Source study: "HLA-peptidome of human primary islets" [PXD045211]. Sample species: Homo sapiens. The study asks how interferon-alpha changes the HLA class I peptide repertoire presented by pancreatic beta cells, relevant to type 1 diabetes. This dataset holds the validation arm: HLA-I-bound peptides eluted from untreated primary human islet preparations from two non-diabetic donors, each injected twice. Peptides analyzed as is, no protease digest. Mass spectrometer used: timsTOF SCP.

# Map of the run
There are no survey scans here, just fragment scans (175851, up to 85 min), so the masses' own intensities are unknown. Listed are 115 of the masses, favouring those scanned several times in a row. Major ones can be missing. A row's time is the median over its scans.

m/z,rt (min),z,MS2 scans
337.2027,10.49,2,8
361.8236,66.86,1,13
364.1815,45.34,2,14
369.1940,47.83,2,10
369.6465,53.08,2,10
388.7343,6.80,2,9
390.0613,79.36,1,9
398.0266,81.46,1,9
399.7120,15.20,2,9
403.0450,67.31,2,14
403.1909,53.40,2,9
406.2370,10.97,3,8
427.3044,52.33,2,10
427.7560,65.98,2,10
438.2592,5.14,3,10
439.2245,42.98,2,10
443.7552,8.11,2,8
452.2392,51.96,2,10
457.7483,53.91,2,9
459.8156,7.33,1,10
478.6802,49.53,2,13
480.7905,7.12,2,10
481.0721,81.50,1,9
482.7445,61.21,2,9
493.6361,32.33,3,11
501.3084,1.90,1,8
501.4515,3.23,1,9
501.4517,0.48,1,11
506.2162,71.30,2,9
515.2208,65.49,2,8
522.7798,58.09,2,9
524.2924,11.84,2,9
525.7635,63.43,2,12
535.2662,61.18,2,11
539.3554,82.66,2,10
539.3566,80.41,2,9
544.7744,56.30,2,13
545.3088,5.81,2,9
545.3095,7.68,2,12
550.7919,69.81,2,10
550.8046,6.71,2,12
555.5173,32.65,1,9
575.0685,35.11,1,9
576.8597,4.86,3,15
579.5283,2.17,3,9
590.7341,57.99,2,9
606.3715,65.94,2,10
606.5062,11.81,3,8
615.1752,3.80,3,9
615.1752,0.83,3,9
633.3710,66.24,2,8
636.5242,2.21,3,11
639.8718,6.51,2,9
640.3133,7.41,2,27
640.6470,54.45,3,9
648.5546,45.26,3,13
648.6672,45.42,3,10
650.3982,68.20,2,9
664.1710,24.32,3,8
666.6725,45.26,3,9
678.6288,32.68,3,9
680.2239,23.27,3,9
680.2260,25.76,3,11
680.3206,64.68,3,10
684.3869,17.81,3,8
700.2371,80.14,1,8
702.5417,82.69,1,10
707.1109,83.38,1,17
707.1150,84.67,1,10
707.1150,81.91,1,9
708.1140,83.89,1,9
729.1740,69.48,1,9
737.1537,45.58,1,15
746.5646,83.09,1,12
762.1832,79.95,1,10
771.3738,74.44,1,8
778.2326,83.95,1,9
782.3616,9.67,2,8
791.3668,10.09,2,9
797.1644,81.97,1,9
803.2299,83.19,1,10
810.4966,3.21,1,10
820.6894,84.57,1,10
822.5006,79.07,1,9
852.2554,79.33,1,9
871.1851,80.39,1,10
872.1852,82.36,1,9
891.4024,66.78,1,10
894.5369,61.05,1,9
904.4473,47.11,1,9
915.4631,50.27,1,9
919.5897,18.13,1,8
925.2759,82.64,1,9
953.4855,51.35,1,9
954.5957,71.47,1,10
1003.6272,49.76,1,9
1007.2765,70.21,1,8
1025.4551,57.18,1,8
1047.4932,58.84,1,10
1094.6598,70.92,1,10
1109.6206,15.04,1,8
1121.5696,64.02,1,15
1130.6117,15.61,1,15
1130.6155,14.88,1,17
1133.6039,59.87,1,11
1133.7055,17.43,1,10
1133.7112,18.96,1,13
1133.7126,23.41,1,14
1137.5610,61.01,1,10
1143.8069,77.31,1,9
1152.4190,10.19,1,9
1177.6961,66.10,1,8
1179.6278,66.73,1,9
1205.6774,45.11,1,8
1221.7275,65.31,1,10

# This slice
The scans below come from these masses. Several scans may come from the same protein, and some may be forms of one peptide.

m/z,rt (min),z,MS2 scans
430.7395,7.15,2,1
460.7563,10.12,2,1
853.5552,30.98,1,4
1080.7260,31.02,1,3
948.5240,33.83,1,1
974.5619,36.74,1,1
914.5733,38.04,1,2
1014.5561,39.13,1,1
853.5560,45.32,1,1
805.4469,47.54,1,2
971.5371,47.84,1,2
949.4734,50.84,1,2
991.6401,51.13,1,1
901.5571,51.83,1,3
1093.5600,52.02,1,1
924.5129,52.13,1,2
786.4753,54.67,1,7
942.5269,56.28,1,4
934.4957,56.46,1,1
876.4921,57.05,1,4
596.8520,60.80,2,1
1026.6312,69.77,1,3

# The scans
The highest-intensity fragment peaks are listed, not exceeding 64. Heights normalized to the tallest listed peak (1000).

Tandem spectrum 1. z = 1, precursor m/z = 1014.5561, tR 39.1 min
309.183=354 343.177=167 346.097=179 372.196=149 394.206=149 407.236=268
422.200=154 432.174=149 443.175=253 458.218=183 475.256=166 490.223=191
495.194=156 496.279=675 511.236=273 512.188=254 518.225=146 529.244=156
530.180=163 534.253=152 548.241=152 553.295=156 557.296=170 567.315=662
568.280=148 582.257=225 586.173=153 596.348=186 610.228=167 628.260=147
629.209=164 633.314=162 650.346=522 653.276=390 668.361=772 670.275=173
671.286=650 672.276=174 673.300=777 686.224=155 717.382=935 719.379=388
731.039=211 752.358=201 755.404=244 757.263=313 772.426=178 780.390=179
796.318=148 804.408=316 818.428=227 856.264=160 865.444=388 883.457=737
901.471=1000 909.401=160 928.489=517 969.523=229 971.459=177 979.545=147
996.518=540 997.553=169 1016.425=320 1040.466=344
Annotated peaks:
mz,ion
496.28,b5
567.32,b6
650.35,b7-H2O
668.36,b7
717.38,y7
755.40,b8
804.41,y8
865.44,b9-H2O
883.46,b9
901.47,y9
Peptide call: LPSPTATSQL
Match confidence: 0.99
Source protein: Heterogeneous nuclear ribonucleoprotein K (HNRNPK, P61978)

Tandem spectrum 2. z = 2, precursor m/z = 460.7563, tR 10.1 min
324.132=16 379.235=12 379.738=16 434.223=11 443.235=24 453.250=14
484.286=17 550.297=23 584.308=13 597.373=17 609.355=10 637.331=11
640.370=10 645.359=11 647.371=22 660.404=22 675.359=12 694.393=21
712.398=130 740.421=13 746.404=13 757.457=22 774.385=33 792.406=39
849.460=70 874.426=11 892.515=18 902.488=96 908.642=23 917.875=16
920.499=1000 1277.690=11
Annotated peaks:
mz,ion
324.13,b3
484.29,y4
550.30,b5
597.37,y5
637.33,b6
694.39,y6-H2O
712.40,y6
746.40,a7
774.39,b7
849.46,y7
920.50,precursor
Peptide call: AHDILSHK
Match confidence: 0.99
Source protein: Battenin (CLN3, Q13286)

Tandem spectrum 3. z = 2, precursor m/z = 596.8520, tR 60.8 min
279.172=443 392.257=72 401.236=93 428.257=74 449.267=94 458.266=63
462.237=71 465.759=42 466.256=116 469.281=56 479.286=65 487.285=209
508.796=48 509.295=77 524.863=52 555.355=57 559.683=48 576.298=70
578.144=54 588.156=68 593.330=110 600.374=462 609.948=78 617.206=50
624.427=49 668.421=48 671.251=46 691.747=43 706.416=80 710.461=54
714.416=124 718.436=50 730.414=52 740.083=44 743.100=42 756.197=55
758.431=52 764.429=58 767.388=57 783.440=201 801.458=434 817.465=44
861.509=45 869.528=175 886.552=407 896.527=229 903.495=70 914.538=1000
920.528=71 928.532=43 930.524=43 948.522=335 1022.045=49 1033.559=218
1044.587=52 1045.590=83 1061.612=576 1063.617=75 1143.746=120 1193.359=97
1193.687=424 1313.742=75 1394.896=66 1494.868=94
Annotated peaks:
mz,ion
279.17,y2
392.26,y3
401.24,b8++
428.26,LINS internal
449.27,b9-NH3++
462.24,NSLF internal
469.28,b5-H2O
479.29,y4
487.29,b5
576.30,y5-NH3
593.33,y5
600.37,b6
706.42,y6
714.42,b7
783.44,b8-H2O
801.46,b8
896.53,b9-H2O
914.54,b9
920.53,y8
1044.59,b10-NH3
1061.61,b10
Peptide call: GKSTLINSLFL
Match confidence: 0.99
Source protein: Septin-2 (SEPTIN2, Q15019) (or a close relative)

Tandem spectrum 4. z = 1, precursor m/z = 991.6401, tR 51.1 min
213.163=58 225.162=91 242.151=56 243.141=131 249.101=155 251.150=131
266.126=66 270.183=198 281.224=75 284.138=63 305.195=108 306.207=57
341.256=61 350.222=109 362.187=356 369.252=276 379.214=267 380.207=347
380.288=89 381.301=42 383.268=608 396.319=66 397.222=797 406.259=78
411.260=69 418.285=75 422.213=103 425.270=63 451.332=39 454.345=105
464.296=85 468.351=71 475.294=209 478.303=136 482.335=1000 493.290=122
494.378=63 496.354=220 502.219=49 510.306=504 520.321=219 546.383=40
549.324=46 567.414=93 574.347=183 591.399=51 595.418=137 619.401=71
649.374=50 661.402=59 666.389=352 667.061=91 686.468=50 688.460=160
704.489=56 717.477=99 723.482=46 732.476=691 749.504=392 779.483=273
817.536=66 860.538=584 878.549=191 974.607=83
Annotated peaks:
mz,ion
213.16,b2
242.15,y2-H2O
251.15,LH internal
266.13,HQ internal
270.18,VIG internal
350.22,VLH internal
369.25,VIGV internal
379.21,y3-H2O
383.27,b4
397.22,y3
454.35,a5
482.34,b5
510.31,y4
595.42,b6
649.37,y6-NH3
666.39,y6
704.49,a7
732.48,b7
779.48,y7
860.54,b8
878.55,y8
974.61,precursor-NH3
Peptide call: IVIGVLHQL
Match confidence: 0.99
Source protein: Max-like protein X (MLX, Q9UH92)

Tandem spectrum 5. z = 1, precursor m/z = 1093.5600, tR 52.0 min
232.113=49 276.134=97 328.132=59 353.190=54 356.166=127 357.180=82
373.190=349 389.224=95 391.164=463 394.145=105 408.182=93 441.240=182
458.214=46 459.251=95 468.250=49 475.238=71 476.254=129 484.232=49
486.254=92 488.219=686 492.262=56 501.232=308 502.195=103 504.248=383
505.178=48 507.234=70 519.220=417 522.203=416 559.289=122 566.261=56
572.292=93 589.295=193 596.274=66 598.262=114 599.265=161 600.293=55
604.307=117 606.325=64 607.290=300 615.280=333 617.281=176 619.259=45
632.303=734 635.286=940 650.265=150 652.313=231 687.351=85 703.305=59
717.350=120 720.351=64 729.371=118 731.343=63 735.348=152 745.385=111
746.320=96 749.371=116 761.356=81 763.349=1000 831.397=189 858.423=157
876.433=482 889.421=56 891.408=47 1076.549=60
Annotated peaks:
mz,ion
357.18,LQD internal
373.19,b3
389.22,FQI internal
391.16,QDF internal
441.24,y4-H2O
459.25,y4
488.22,b4
504.25,LQDF internal
519.22,QDFQ internal
589.30,y5-NH3
606.33,y5
607.29,a5
617.28,b5-H2O
635.29,b5
735.35,a6
746.32,b6-NH3
763.35,b6
831.40,y7-H2O
858.42,b7-H2O
876.43,b7
Peptide call: MLQDFQIQA
Match confidence: 0.90
Source protein: V-type proton ATPase subunit S1 (ATP6AP1, Q15904)

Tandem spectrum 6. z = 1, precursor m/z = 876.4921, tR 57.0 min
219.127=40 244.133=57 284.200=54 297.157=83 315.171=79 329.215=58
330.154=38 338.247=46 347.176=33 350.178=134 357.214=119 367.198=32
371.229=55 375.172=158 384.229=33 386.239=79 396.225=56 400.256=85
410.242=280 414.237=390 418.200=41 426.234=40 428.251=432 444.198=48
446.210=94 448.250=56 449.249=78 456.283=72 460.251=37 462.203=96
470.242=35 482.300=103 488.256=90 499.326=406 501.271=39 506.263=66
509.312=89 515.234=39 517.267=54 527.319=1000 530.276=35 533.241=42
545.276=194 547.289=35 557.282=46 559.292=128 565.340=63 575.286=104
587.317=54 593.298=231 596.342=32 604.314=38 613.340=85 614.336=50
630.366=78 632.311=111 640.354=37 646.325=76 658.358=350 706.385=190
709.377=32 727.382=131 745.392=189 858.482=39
Annotated peaks:
mz,ion
244.13,SGV internal
284.20,b3
350.18,y3
357.21,VISG internal
371.23,b4
375.17,SGVM internal
400.26,a5
410.24,b5-H2O
428.25,b5
449.25,y4
488.26,y5-H2O
499.33,a6
506.26,y5
509.31,b6-H2O
527.32,b6
575.29,y6-H2O
593.30,y6
630.37,a7
640.35,b7-H2O
658.36,b7
706.39,y7
727.38,b8-H2O
745.39,b8
858.48,precursor-H2O
Peptide call: AVISGVMSL
Match confidence: 0.99
Source protein: Apolipoprotein L6 (APOL6, Q9BWW8)

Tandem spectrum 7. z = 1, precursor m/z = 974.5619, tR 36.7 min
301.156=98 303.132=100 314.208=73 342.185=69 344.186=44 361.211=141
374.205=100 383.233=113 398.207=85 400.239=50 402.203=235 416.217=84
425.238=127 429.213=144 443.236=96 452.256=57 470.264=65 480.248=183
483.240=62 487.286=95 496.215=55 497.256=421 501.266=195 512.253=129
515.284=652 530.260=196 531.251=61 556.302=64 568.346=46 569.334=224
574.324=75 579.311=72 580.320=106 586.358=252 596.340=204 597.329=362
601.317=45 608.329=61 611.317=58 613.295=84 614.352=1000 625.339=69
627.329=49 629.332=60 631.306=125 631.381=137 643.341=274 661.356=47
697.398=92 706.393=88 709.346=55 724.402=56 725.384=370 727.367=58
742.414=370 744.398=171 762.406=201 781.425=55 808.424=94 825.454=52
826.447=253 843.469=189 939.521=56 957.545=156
Annotated peaks:
mz,ion
301.16,SNV internal
303.13,TSN internal
314.21,b3
342.19,NVQ internal
361.21,y3
383.23,b4-H2O
402.20,TSNV internal
416.22,LTSN internal
429.21,SNVQ internal
487.29,a5
515.28,b5
574.32,y5
586.36,a6
596.34,b6-H2O
597.33,b6-NH3
614.35,b6
643.34,y6-H2O
661.36,y6
724.40,b7-H2O
725.38,b7-NH3
742.41,b7
744.40,y7-H2O
762.41,y7
825.45,b8-H2O
826.45,b8-NH3
843.47,b8
957.55,precursor-NH3
Peptide call: VLTSNVQTI
Match confidence: 0.99
Source protein: ETS-related transcription factor Elf-1 (ELF1, P32519)

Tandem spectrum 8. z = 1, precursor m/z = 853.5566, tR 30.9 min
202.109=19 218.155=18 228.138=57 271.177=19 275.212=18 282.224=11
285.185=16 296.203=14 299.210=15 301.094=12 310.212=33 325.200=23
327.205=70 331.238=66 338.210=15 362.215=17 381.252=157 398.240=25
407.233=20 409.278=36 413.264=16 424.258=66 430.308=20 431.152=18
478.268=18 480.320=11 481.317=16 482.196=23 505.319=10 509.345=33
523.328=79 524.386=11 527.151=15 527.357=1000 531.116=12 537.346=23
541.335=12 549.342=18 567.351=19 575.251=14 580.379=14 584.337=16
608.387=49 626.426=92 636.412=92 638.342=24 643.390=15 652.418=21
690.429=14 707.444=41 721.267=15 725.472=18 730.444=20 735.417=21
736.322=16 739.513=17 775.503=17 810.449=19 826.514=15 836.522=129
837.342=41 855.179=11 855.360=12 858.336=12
Annotated peaks:
mz,ion
218.16,y2
228.14,b2
296.20,VPV internal
299.21,a3
310.21,IVP internal
327.21,b3
331.24,y3
381.25,PVIA internal
407.23,b4-NH3
409.28,IVPV internal
424.26,b4
430.31,y4
505.32,b5-H2O
523.33,b5
527.36,y5
626.43,y6
636.41,b6
690.43,b7-NH3
707.44,b7
739.51,y7
836.52,precursor-NH3
Peptide call: NIVPVIAK
Match confidence: 0.99
Source protein: Septin-2 (SEPTIN2, Q15019) (or a close relative)

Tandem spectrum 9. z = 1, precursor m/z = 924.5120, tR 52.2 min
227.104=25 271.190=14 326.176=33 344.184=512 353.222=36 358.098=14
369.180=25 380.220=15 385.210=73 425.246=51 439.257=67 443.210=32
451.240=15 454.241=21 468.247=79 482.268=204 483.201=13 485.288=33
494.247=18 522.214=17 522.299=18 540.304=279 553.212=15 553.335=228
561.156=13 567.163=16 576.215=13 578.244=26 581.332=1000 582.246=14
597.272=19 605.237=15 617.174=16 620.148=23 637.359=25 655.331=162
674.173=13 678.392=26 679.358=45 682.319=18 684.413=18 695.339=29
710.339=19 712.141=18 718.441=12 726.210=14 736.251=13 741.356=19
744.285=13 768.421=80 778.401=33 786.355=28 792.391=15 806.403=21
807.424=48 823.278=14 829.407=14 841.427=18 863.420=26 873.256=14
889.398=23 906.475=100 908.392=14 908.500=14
Annotated peaks:
mz,ion
227.10,PE internal
326.18,y3-H2O
344.18,y3
385.21,b4
425.25,y4-H2O
482.27,b5
522.30,y5-H2O
540.30,y5
553.34,a6
581.33,b6
655.33,y6
678.39,b7
768.42,y7
807.42,b8
Peptide call: GVIDPVPEV
Match confidence: 0.99
Source protein: Sphingosine-1-phosphate lyase 1 (SGPL1, O95470)

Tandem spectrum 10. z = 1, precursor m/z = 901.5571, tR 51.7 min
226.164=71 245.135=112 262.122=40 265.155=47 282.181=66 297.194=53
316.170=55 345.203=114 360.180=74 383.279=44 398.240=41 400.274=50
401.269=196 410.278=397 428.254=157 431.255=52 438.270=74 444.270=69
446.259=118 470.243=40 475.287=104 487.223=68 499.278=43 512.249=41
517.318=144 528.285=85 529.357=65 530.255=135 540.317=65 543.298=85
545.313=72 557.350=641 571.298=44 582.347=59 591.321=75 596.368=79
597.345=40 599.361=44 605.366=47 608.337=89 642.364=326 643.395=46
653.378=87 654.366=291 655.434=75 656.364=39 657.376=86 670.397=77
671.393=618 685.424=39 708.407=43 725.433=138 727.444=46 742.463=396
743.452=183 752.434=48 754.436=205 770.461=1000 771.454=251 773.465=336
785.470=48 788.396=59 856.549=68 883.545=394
Annotated peaks:
mz,ion
262.12,FN internal
282.18,PAL internal
297.19,b3
410.28,b4
529.36,a5
540.32,b5-NH3
543.30,PALFN internal
557.35,b5
605.37,y5
642.36,PALFNV internal
643.40,a6
653.38,b6-H2O
654.37,b6-NH3
671.39,b6
742.46,a7
770.46,b7
771.45,b7 iso1
773.47,y7
883.55,precursor-H2O
Peptide call: KPALFNVL
Match confidence: 0.99
Source protein: Pre-B-cell leukemia transcription factor 1 (PBX1, P40424)

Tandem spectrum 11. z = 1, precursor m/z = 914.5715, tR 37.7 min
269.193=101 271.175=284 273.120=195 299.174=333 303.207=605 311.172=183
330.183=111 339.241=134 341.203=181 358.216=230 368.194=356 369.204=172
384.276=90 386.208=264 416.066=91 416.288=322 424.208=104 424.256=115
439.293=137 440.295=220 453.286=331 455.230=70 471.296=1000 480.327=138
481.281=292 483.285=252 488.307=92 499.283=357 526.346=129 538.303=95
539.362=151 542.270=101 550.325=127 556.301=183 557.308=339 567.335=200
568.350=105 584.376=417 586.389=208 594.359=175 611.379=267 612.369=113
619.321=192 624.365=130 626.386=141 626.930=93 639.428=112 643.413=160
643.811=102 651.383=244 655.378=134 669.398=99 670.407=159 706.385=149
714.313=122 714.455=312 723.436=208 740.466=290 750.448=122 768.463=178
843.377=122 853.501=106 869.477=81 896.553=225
Annotated peaks:
mz,ion
299.17,LAGG internal
303.21,y3
368.19,b5-H2O
369.20,b5-H2O iso1
386.21,b5
416.29,y4
471.30,a6
481.28,b6-H2O
499.28,b6
584.38,a7
586.39,y6
594.36,b7-H2O
612.37,b7
626.39,y7-NH3
643.41,y7
651.38,b8-H2O
669.40,b8
714.46,y8
740.47,a9
750.45,b9-H2O
768.46,b9
896.55,precursor-H2O
Peptide call: SLAGGIIGVK
Match confidence: 0.99
Source protein: Heterogeneous nuclear ribonucleoprotein K (HNRNPK, P61978)

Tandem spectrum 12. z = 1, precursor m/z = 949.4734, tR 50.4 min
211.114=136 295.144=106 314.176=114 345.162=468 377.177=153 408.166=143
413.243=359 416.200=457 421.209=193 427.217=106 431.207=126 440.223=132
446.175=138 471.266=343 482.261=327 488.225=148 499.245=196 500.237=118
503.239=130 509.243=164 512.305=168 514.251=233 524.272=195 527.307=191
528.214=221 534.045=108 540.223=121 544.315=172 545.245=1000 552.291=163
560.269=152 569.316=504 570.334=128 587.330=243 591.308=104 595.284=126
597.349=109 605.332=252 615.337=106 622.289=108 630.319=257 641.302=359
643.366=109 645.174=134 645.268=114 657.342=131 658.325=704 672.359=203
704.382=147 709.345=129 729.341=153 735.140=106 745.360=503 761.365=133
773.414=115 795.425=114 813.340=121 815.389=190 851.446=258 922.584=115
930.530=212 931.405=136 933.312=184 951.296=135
Annotated peaks:
mz,ion
314.18,AEL internal
345.16,b3
413.24,VAEL internal
416.20,b4
528.21,b5-NH3
545.25,b5
641.30,b6-NH3
658.33,b6
704.38,y7
745.36,b7
Peptide call: NMVAELSSV
Match confidence: 0.99
Source protein: Sphingosine-1-phosphate lyase 1 (SGPL1, O95470)

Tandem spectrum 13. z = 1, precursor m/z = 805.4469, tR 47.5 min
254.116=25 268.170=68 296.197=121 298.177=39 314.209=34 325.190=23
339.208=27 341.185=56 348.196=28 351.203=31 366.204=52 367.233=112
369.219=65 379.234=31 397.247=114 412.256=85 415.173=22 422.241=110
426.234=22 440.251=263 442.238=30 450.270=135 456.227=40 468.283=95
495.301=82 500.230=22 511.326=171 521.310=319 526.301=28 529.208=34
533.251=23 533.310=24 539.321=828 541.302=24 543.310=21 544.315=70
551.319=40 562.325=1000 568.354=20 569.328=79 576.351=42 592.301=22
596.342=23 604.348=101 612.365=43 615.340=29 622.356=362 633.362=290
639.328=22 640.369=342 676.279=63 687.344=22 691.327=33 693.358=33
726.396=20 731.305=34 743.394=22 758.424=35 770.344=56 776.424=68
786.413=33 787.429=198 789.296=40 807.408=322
Annotated peaks:
mz,ion
268.17,APV internal
296.20,PVV internal
341.19,b4
348.20,y3-H2O
366.20,y3
367.23,APVV internal
369.22,TAPV internal
397.25,PVVT internal
412.26,a5
422.24,b5-H2O
440.25,b5
511.33,a6
521.31,b6-H2O
539.32,b6
544.32,y5-H2O
562.33,y5
612.37,a7
622.36,b7-H2O
633.36,y6
640.37,b7
Peptide call: ATAPVVTF
Match confidence: 0.99
Source protein: ETS-related transcription factor Elf-1 (ELF1, P32519)

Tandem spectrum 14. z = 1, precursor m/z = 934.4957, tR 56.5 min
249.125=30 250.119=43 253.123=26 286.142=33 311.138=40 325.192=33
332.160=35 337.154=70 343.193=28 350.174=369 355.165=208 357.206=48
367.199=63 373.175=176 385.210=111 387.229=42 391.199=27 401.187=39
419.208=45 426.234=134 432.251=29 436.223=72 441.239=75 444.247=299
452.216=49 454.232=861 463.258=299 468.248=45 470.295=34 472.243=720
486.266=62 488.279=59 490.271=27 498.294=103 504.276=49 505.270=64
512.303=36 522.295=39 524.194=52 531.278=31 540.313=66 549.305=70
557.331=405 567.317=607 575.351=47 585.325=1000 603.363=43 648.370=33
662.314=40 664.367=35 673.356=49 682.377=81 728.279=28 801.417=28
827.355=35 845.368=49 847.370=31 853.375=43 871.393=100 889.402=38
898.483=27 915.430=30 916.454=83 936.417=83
Annotated peaks:
mz,ion
253.12,y2
286.14,b3
332.16,y3-H2O
350.17,y3
355.17,b4-H2O
373.18,b4
385.21,PTSV internal
444.25,a5
454.23,b5-H2O
463.26,y4
472.24,b5
498.29,PTSVL internal
557.33,a6
567.32,b6-H2O
585.33,b6
664.37,b7-H2O
682.38,b7
Peptide call: SPTSVLPSF
Match confidence: 0.99
Source protein: Tuberin (TSC2, P49815)

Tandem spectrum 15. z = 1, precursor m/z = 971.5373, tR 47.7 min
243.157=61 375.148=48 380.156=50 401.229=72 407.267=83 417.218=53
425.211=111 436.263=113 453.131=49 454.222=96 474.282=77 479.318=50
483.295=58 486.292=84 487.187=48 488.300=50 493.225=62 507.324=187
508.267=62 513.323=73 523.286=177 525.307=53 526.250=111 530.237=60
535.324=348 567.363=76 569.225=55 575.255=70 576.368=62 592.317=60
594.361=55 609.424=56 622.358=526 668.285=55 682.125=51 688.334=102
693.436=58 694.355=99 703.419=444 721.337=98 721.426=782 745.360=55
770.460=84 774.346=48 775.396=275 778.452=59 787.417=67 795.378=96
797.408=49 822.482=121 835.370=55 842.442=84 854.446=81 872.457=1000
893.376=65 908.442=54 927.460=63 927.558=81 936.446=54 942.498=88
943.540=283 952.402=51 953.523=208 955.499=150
Annotated peaks:
mz,ion
407.27,b4
436.26,PPLQ internal
507.32,a5
523.29,PPLQS internal
525.31,PLQSV internal
535.32,b5
594.36,a6
622.36,b6
693.44,a7
703.42,b7-H2O
721.43,b7
775.40,y7
822.48,b8
854.45,y8-H2O
872.46,y8
953.52,precursor-H2O
Peptide call: VPPLQSVTM
Match confidence: 0.99
Source protein: Arf-GAP domain and FG repeat-containing protein 2 (AGFG2, O95081)

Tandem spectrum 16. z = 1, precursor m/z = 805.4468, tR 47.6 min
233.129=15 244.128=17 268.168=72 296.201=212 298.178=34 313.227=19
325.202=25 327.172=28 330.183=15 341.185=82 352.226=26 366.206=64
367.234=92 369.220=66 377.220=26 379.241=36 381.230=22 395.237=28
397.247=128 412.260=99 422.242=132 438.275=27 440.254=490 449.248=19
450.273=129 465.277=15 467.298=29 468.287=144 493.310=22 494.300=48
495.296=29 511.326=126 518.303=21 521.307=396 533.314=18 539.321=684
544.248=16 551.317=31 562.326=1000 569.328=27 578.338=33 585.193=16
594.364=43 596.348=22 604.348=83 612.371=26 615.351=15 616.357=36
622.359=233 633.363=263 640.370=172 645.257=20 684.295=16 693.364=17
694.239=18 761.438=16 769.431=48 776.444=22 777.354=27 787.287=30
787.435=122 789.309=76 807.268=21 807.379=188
The same precursor as scan 13 and at about the same time. The peaks in common include scan 13's b4, b5, b6, b7, y3, y5 and y6.
Annotated peaks:
mz,ion
244.13,b3
268.17,APV internal
296.20,PVV internal
341.19,b4
366.21,y3
367.23,APVV internal
369.22,TAPV internal
397.25,PVVT internal
412.26,a5
422.24,b5-H2O
440.25,b5
465.28,y4
511.33,a6
521.31,b6-H2O
539.32,b6
562.33,y5
612.37,a7
615.35,y6-H2O
622.36,b7-H2O
633.36,y6
640.37,b7
787.44,precursor-H2O
Peptide call: ATAPVVTF
Match confidence: 0.99
Source protein: ETS-related transcription factor Elf-1 (ELF1, P32519)

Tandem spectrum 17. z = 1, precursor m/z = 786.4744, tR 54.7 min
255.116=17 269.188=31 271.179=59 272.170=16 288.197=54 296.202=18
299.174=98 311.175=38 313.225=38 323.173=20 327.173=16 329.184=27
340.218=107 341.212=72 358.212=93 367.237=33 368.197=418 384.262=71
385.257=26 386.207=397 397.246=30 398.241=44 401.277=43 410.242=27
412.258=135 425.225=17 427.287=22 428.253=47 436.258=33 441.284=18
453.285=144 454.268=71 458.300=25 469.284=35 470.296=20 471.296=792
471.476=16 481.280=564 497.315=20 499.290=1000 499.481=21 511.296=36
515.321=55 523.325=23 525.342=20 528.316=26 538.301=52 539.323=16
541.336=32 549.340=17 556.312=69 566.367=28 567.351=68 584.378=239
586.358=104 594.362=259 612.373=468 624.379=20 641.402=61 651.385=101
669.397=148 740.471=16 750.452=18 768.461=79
Against scan 11, the neutral mass is about 128.10 Da lighter. Recurring here: scan 11's b5, b6, b7 and b8. Shifted by that mass: scan 11's y4 to 288.20 (y3 here), y6 to 458.30 (y5 here), y7 to 515.32 (y6 here), y8 to 586.36 (y7 here).
Annotated peaks:
mz,ion
288.20,y3
299.17,LAGG internal
311.18,b4-H2O
329.18,b4
358.21,a5
368.20,b5-H2O
386.21,b5
401.28,y4
458.30,y5
471.30,a6
481.28,b6-H2O
499.29,b6
515.32,y6
584.38,a7
586.36,y7
594.36,b7-H2O
612.37,b7
641.40,a8
651.39,b8-H2O
669.40,b8
768.46,precursor-H2O
Peptide call: SLAGGIIGV
Match confidence: 0.99
Source protein: Heterogeneous nuclear ribonucleoprotein K (HNRNPK, P61978)

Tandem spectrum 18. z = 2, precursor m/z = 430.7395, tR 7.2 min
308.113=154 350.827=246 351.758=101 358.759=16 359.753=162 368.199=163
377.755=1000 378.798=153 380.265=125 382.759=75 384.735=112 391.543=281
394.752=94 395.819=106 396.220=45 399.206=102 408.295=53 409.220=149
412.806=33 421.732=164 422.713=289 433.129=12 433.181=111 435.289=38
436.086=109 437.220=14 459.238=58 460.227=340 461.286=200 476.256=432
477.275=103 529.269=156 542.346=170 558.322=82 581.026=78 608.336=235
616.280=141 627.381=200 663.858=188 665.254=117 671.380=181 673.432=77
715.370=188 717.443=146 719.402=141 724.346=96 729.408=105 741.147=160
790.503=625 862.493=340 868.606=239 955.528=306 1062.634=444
Annotated peaks: none made
Peptide call: unassigned

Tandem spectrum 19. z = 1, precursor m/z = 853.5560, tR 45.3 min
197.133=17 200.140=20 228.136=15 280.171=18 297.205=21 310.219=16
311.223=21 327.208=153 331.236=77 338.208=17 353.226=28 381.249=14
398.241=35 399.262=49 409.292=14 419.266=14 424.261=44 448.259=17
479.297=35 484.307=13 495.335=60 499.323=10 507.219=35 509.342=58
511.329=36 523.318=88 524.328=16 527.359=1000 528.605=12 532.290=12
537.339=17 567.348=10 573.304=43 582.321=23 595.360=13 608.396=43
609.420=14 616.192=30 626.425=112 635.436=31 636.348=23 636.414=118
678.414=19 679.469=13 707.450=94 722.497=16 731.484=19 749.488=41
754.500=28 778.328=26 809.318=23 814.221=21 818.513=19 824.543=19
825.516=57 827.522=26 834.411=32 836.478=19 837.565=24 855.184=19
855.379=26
The same precursor as scan 8, but 14 min later. Recurring here: that scan's b2, b3, b4, b6, b7, y3, y5 and y6.
Annotated peaks:
mz,ion
197.13,VP internal
200.14,a2
228.14,b2
310.22,IVP internal
327.21,b3
331.24,y3
381.25,PVIA internal
424.26,b4
527.36,y5
626.43,y6
636.41,b6
707.45,b7
722.50,y7-NH3
Peptide call: NIVPVIAK
Match confidence: 0.99
Source protein: Septin-2 (SEPTIN2, Q15019) (or a close relative)

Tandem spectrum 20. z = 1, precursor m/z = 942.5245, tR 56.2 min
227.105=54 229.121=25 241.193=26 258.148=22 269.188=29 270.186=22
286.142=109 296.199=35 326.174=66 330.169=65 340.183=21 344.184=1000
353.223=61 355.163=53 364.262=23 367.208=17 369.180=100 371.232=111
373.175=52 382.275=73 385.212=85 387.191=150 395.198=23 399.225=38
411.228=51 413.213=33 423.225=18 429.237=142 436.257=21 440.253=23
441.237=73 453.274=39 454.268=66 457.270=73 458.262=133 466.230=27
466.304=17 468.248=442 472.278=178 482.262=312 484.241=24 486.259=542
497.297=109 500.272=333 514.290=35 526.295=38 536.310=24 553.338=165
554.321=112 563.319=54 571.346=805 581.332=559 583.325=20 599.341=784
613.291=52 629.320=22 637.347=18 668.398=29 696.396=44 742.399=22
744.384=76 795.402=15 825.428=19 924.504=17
Annotated peaks:
mz,ion
227.11,PE internal
229.12,y2-H2O
286.14,LDG internal
326.17,y3-H2O
330.17,TLD internal
340.18,IPE internal
344.18,y3
387.19,TLDG internal
399.23,LDGI internal
411.23,b4-H2O
429.24,b4
457.27,y4
458.26,a5
468.25,b5-H2O
486.26,b5
514.29,y5
571.35,a6
581.33,b6-H2O
599.34,b6
629.32,y6
668.40,a7
696.40,b7
742.40,y7
825.43,b8
924.50,precursor-H2O
Peptide call: VTLDGIPEV
Match confidence: 0.98
Source protein: ETS-related transcription factor Elf-1 (ELF1, P32519)

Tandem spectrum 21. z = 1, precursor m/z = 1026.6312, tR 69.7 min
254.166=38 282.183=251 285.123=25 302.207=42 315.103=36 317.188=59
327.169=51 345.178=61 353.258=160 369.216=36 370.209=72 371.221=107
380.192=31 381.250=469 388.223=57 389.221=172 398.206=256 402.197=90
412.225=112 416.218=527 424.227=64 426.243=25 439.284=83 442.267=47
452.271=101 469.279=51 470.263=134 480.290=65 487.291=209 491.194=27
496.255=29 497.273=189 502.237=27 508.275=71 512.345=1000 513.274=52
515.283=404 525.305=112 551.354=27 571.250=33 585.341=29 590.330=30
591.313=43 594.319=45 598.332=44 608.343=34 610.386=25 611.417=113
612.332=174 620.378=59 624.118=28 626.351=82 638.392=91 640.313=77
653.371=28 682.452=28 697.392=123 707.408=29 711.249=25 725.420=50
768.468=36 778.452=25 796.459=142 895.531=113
Annotated peaks:
mz,ion
282.18,PLA internal
302.21,y3
317.19,a4
345.18,b4
381.25,LAVP internal
388.22,a5
398.21,b5-H2O
416.22,b5
487.29,a6
497.27,b6-H2O
512.35,y5
515.28,b6
594.32,b7-H2O
611.42,y6
612.33,b7
682.45,y7
707.41,b8-H2O
725.42,b8
768.47,a9
778.45,b9-H2O
796.46,b9
895.53,b10
Peptide call: SGSLAVPLAVL
Match confidence: 0.99
Source protein: Thioredoxin-related transmembrane protein 1 (TMX1, Q9H3N1)

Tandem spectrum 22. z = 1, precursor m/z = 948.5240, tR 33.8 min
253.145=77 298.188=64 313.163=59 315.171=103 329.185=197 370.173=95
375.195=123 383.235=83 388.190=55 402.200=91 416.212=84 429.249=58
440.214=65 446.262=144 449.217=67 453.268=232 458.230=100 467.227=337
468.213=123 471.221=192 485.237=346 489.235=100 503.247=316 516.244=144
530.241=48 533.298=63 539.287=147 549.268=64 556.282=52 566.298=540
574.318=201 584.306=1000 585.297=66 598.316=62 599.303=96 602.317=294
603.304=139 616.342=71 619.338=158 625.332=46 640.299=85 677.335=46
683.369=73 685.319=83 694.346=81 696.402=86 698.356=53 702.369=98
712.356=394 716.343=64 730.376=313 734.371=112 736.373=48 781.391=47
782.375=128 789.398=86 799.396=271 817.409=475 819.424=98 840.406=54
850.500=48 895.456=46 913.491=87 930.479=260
Annotated peaks:
mz,ion
315.17,LNS internal
329.19,b3
388.19,NSSV internal
402.20,LNSS internal
416.21,b4
446.26,y4
485.24,b5-H2O
503.25,b5
533.30,y5
574.32,a6
584.31,b6-H2O
585.30,b6-NH3
602.32,b6
603.30,y6-NH3
730.38,b7
734.37,y7
799.40,b8-H2O
817.41,b8
Peptide call: TLNSSVQSI
Match confidence: 0.90
Source protein: ETS-related transcription factor Elf-1 (ELF1, P32519)

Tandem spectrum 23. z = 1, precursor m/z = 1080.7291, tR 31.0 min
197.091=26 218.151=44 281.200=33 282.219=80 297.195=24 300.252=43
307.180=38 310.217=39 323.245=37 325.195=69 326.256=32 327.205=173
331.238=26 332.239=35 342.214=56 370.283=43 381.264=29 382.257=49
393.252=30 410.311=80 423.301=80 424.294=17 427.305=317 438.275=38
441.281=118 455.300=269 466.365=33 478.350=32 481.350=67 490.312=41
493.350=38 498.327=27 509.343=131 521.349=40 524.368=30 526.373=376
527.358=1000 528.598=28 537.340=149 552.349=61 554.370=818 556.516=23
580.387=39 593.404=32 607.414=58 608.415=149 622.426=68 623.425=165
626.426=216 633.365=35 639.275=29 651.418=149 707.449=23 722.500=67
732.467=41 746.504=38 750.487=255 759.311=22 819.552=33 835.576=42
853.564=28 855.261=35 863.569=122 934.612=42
Compared with scan 8, the neutral mass is about 227.17 Da heavier. Shared peaks include scan 8's y2, y3, y5 and y6. Shifted by that mass: that scan's b2 to 455.30 (b4 here), b3 to 554.37 (b5 here), b4 to 651.42 (b6 here), b5 to 750.49 (b7 here), b6 to 863.57 (b8 here).
Annotated peaks:
mz,ion
218.15,y2
310.22,IVP internal
327.21,VNI internal
331.24,y3
342.21,b3
427.31,a4
455.30,b4
526.37,a5
527.36,y5
537.34,b5-NH3
554.37,b5
623.43,a6
626.43,y6
651.42,b6
722.50,a7
732.47,b7-H2O
750.49,b7
835.58,a8
853.56,y8
863.57,b8
934.61,b9
Peptide call: KVNIVPVIAK
Match confidence: 0.99
Source protein: Septin-2 (SEPTIN2, Q15019)

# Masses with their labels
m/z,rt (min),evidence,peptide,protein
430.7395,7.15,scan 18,not assigned,-
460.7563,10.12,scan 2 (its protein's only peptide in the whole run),AHDILSHK,CLN3 (rests on one peptide)
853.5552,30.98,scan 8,NIVPVIAK,SEPTIN2 (or a close relative)
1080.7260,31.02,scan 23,KVNIVPVIAK,SEPTIN2
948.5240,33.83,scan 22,TLNSSVQSI,ELF1
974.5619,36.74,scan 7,VLTSNVQTI,ELF1
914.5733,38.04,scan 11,SLAGGIIGVK,HNRNPK
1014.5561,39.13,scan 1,LPSPTATSQL,HNRNPK
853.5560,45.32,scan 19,NIVPVIAK,SEPTIN2 (or a close relative)
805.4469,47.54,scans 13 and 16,ATAPVVTF,ELF1
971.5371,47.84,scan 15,VPPLQSVTM,AGFG2
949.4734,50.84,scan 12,NMVAELSSV,SGPL1
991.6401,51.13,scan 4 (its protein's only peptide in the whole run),IVIGVLHQL,MLX (rests on one peptide)
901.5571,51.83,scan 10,KPALFNVL,PBX1
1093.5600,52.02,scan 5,MLQDFQIQA,ATP6AP1
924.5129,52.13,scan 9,GVIDPVPEV,SGPL1
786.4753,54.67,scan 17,SLAGGIIGV,HNRNPK
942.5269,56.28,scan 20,VTLDGIPEV,ELF1
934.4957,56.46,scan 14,SPTSVLPSF,TSC2
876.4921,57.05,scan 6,AVISGVMSL,APOL6
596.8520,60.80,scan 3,GKSTLINSLFL,SEPTIN2 (or a close relative)
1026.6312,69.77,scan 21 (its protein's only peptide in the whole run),SGSLAVPLAVL,TMX1 (rests on one peptide)

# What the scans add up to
- Scans 1, 11 and 17: 3 peptides of Heterogeneous nuclear ribonucleoprotein K (HNRNPK, P61978). These scans cover residues 114-123 and 154-163 of its 463 residues.
- Scans 3, 8, 19 and 23: 3 peptides of Septin-2 (SEPTIN2, Q15019). These scans cover residues 49-59 and 174-183 of its 361 residues. 2 of the peptides could also come from a close relative.
- Scans 7, 13, 16, 20 and 22: 4 peptides of ETS-related transcription factor Elf-1 (ELF1, P32519). These scans cover residues 142-150, 410-418, 507-515 and 530-537 of its 619 residues.
- Scans 9 and 12: 2 peptides of Sphingosine-1-phosphate lyase 1 (SGPL1, O95470). These scans cover residues 293-301 and 536-544 of its 568 residues.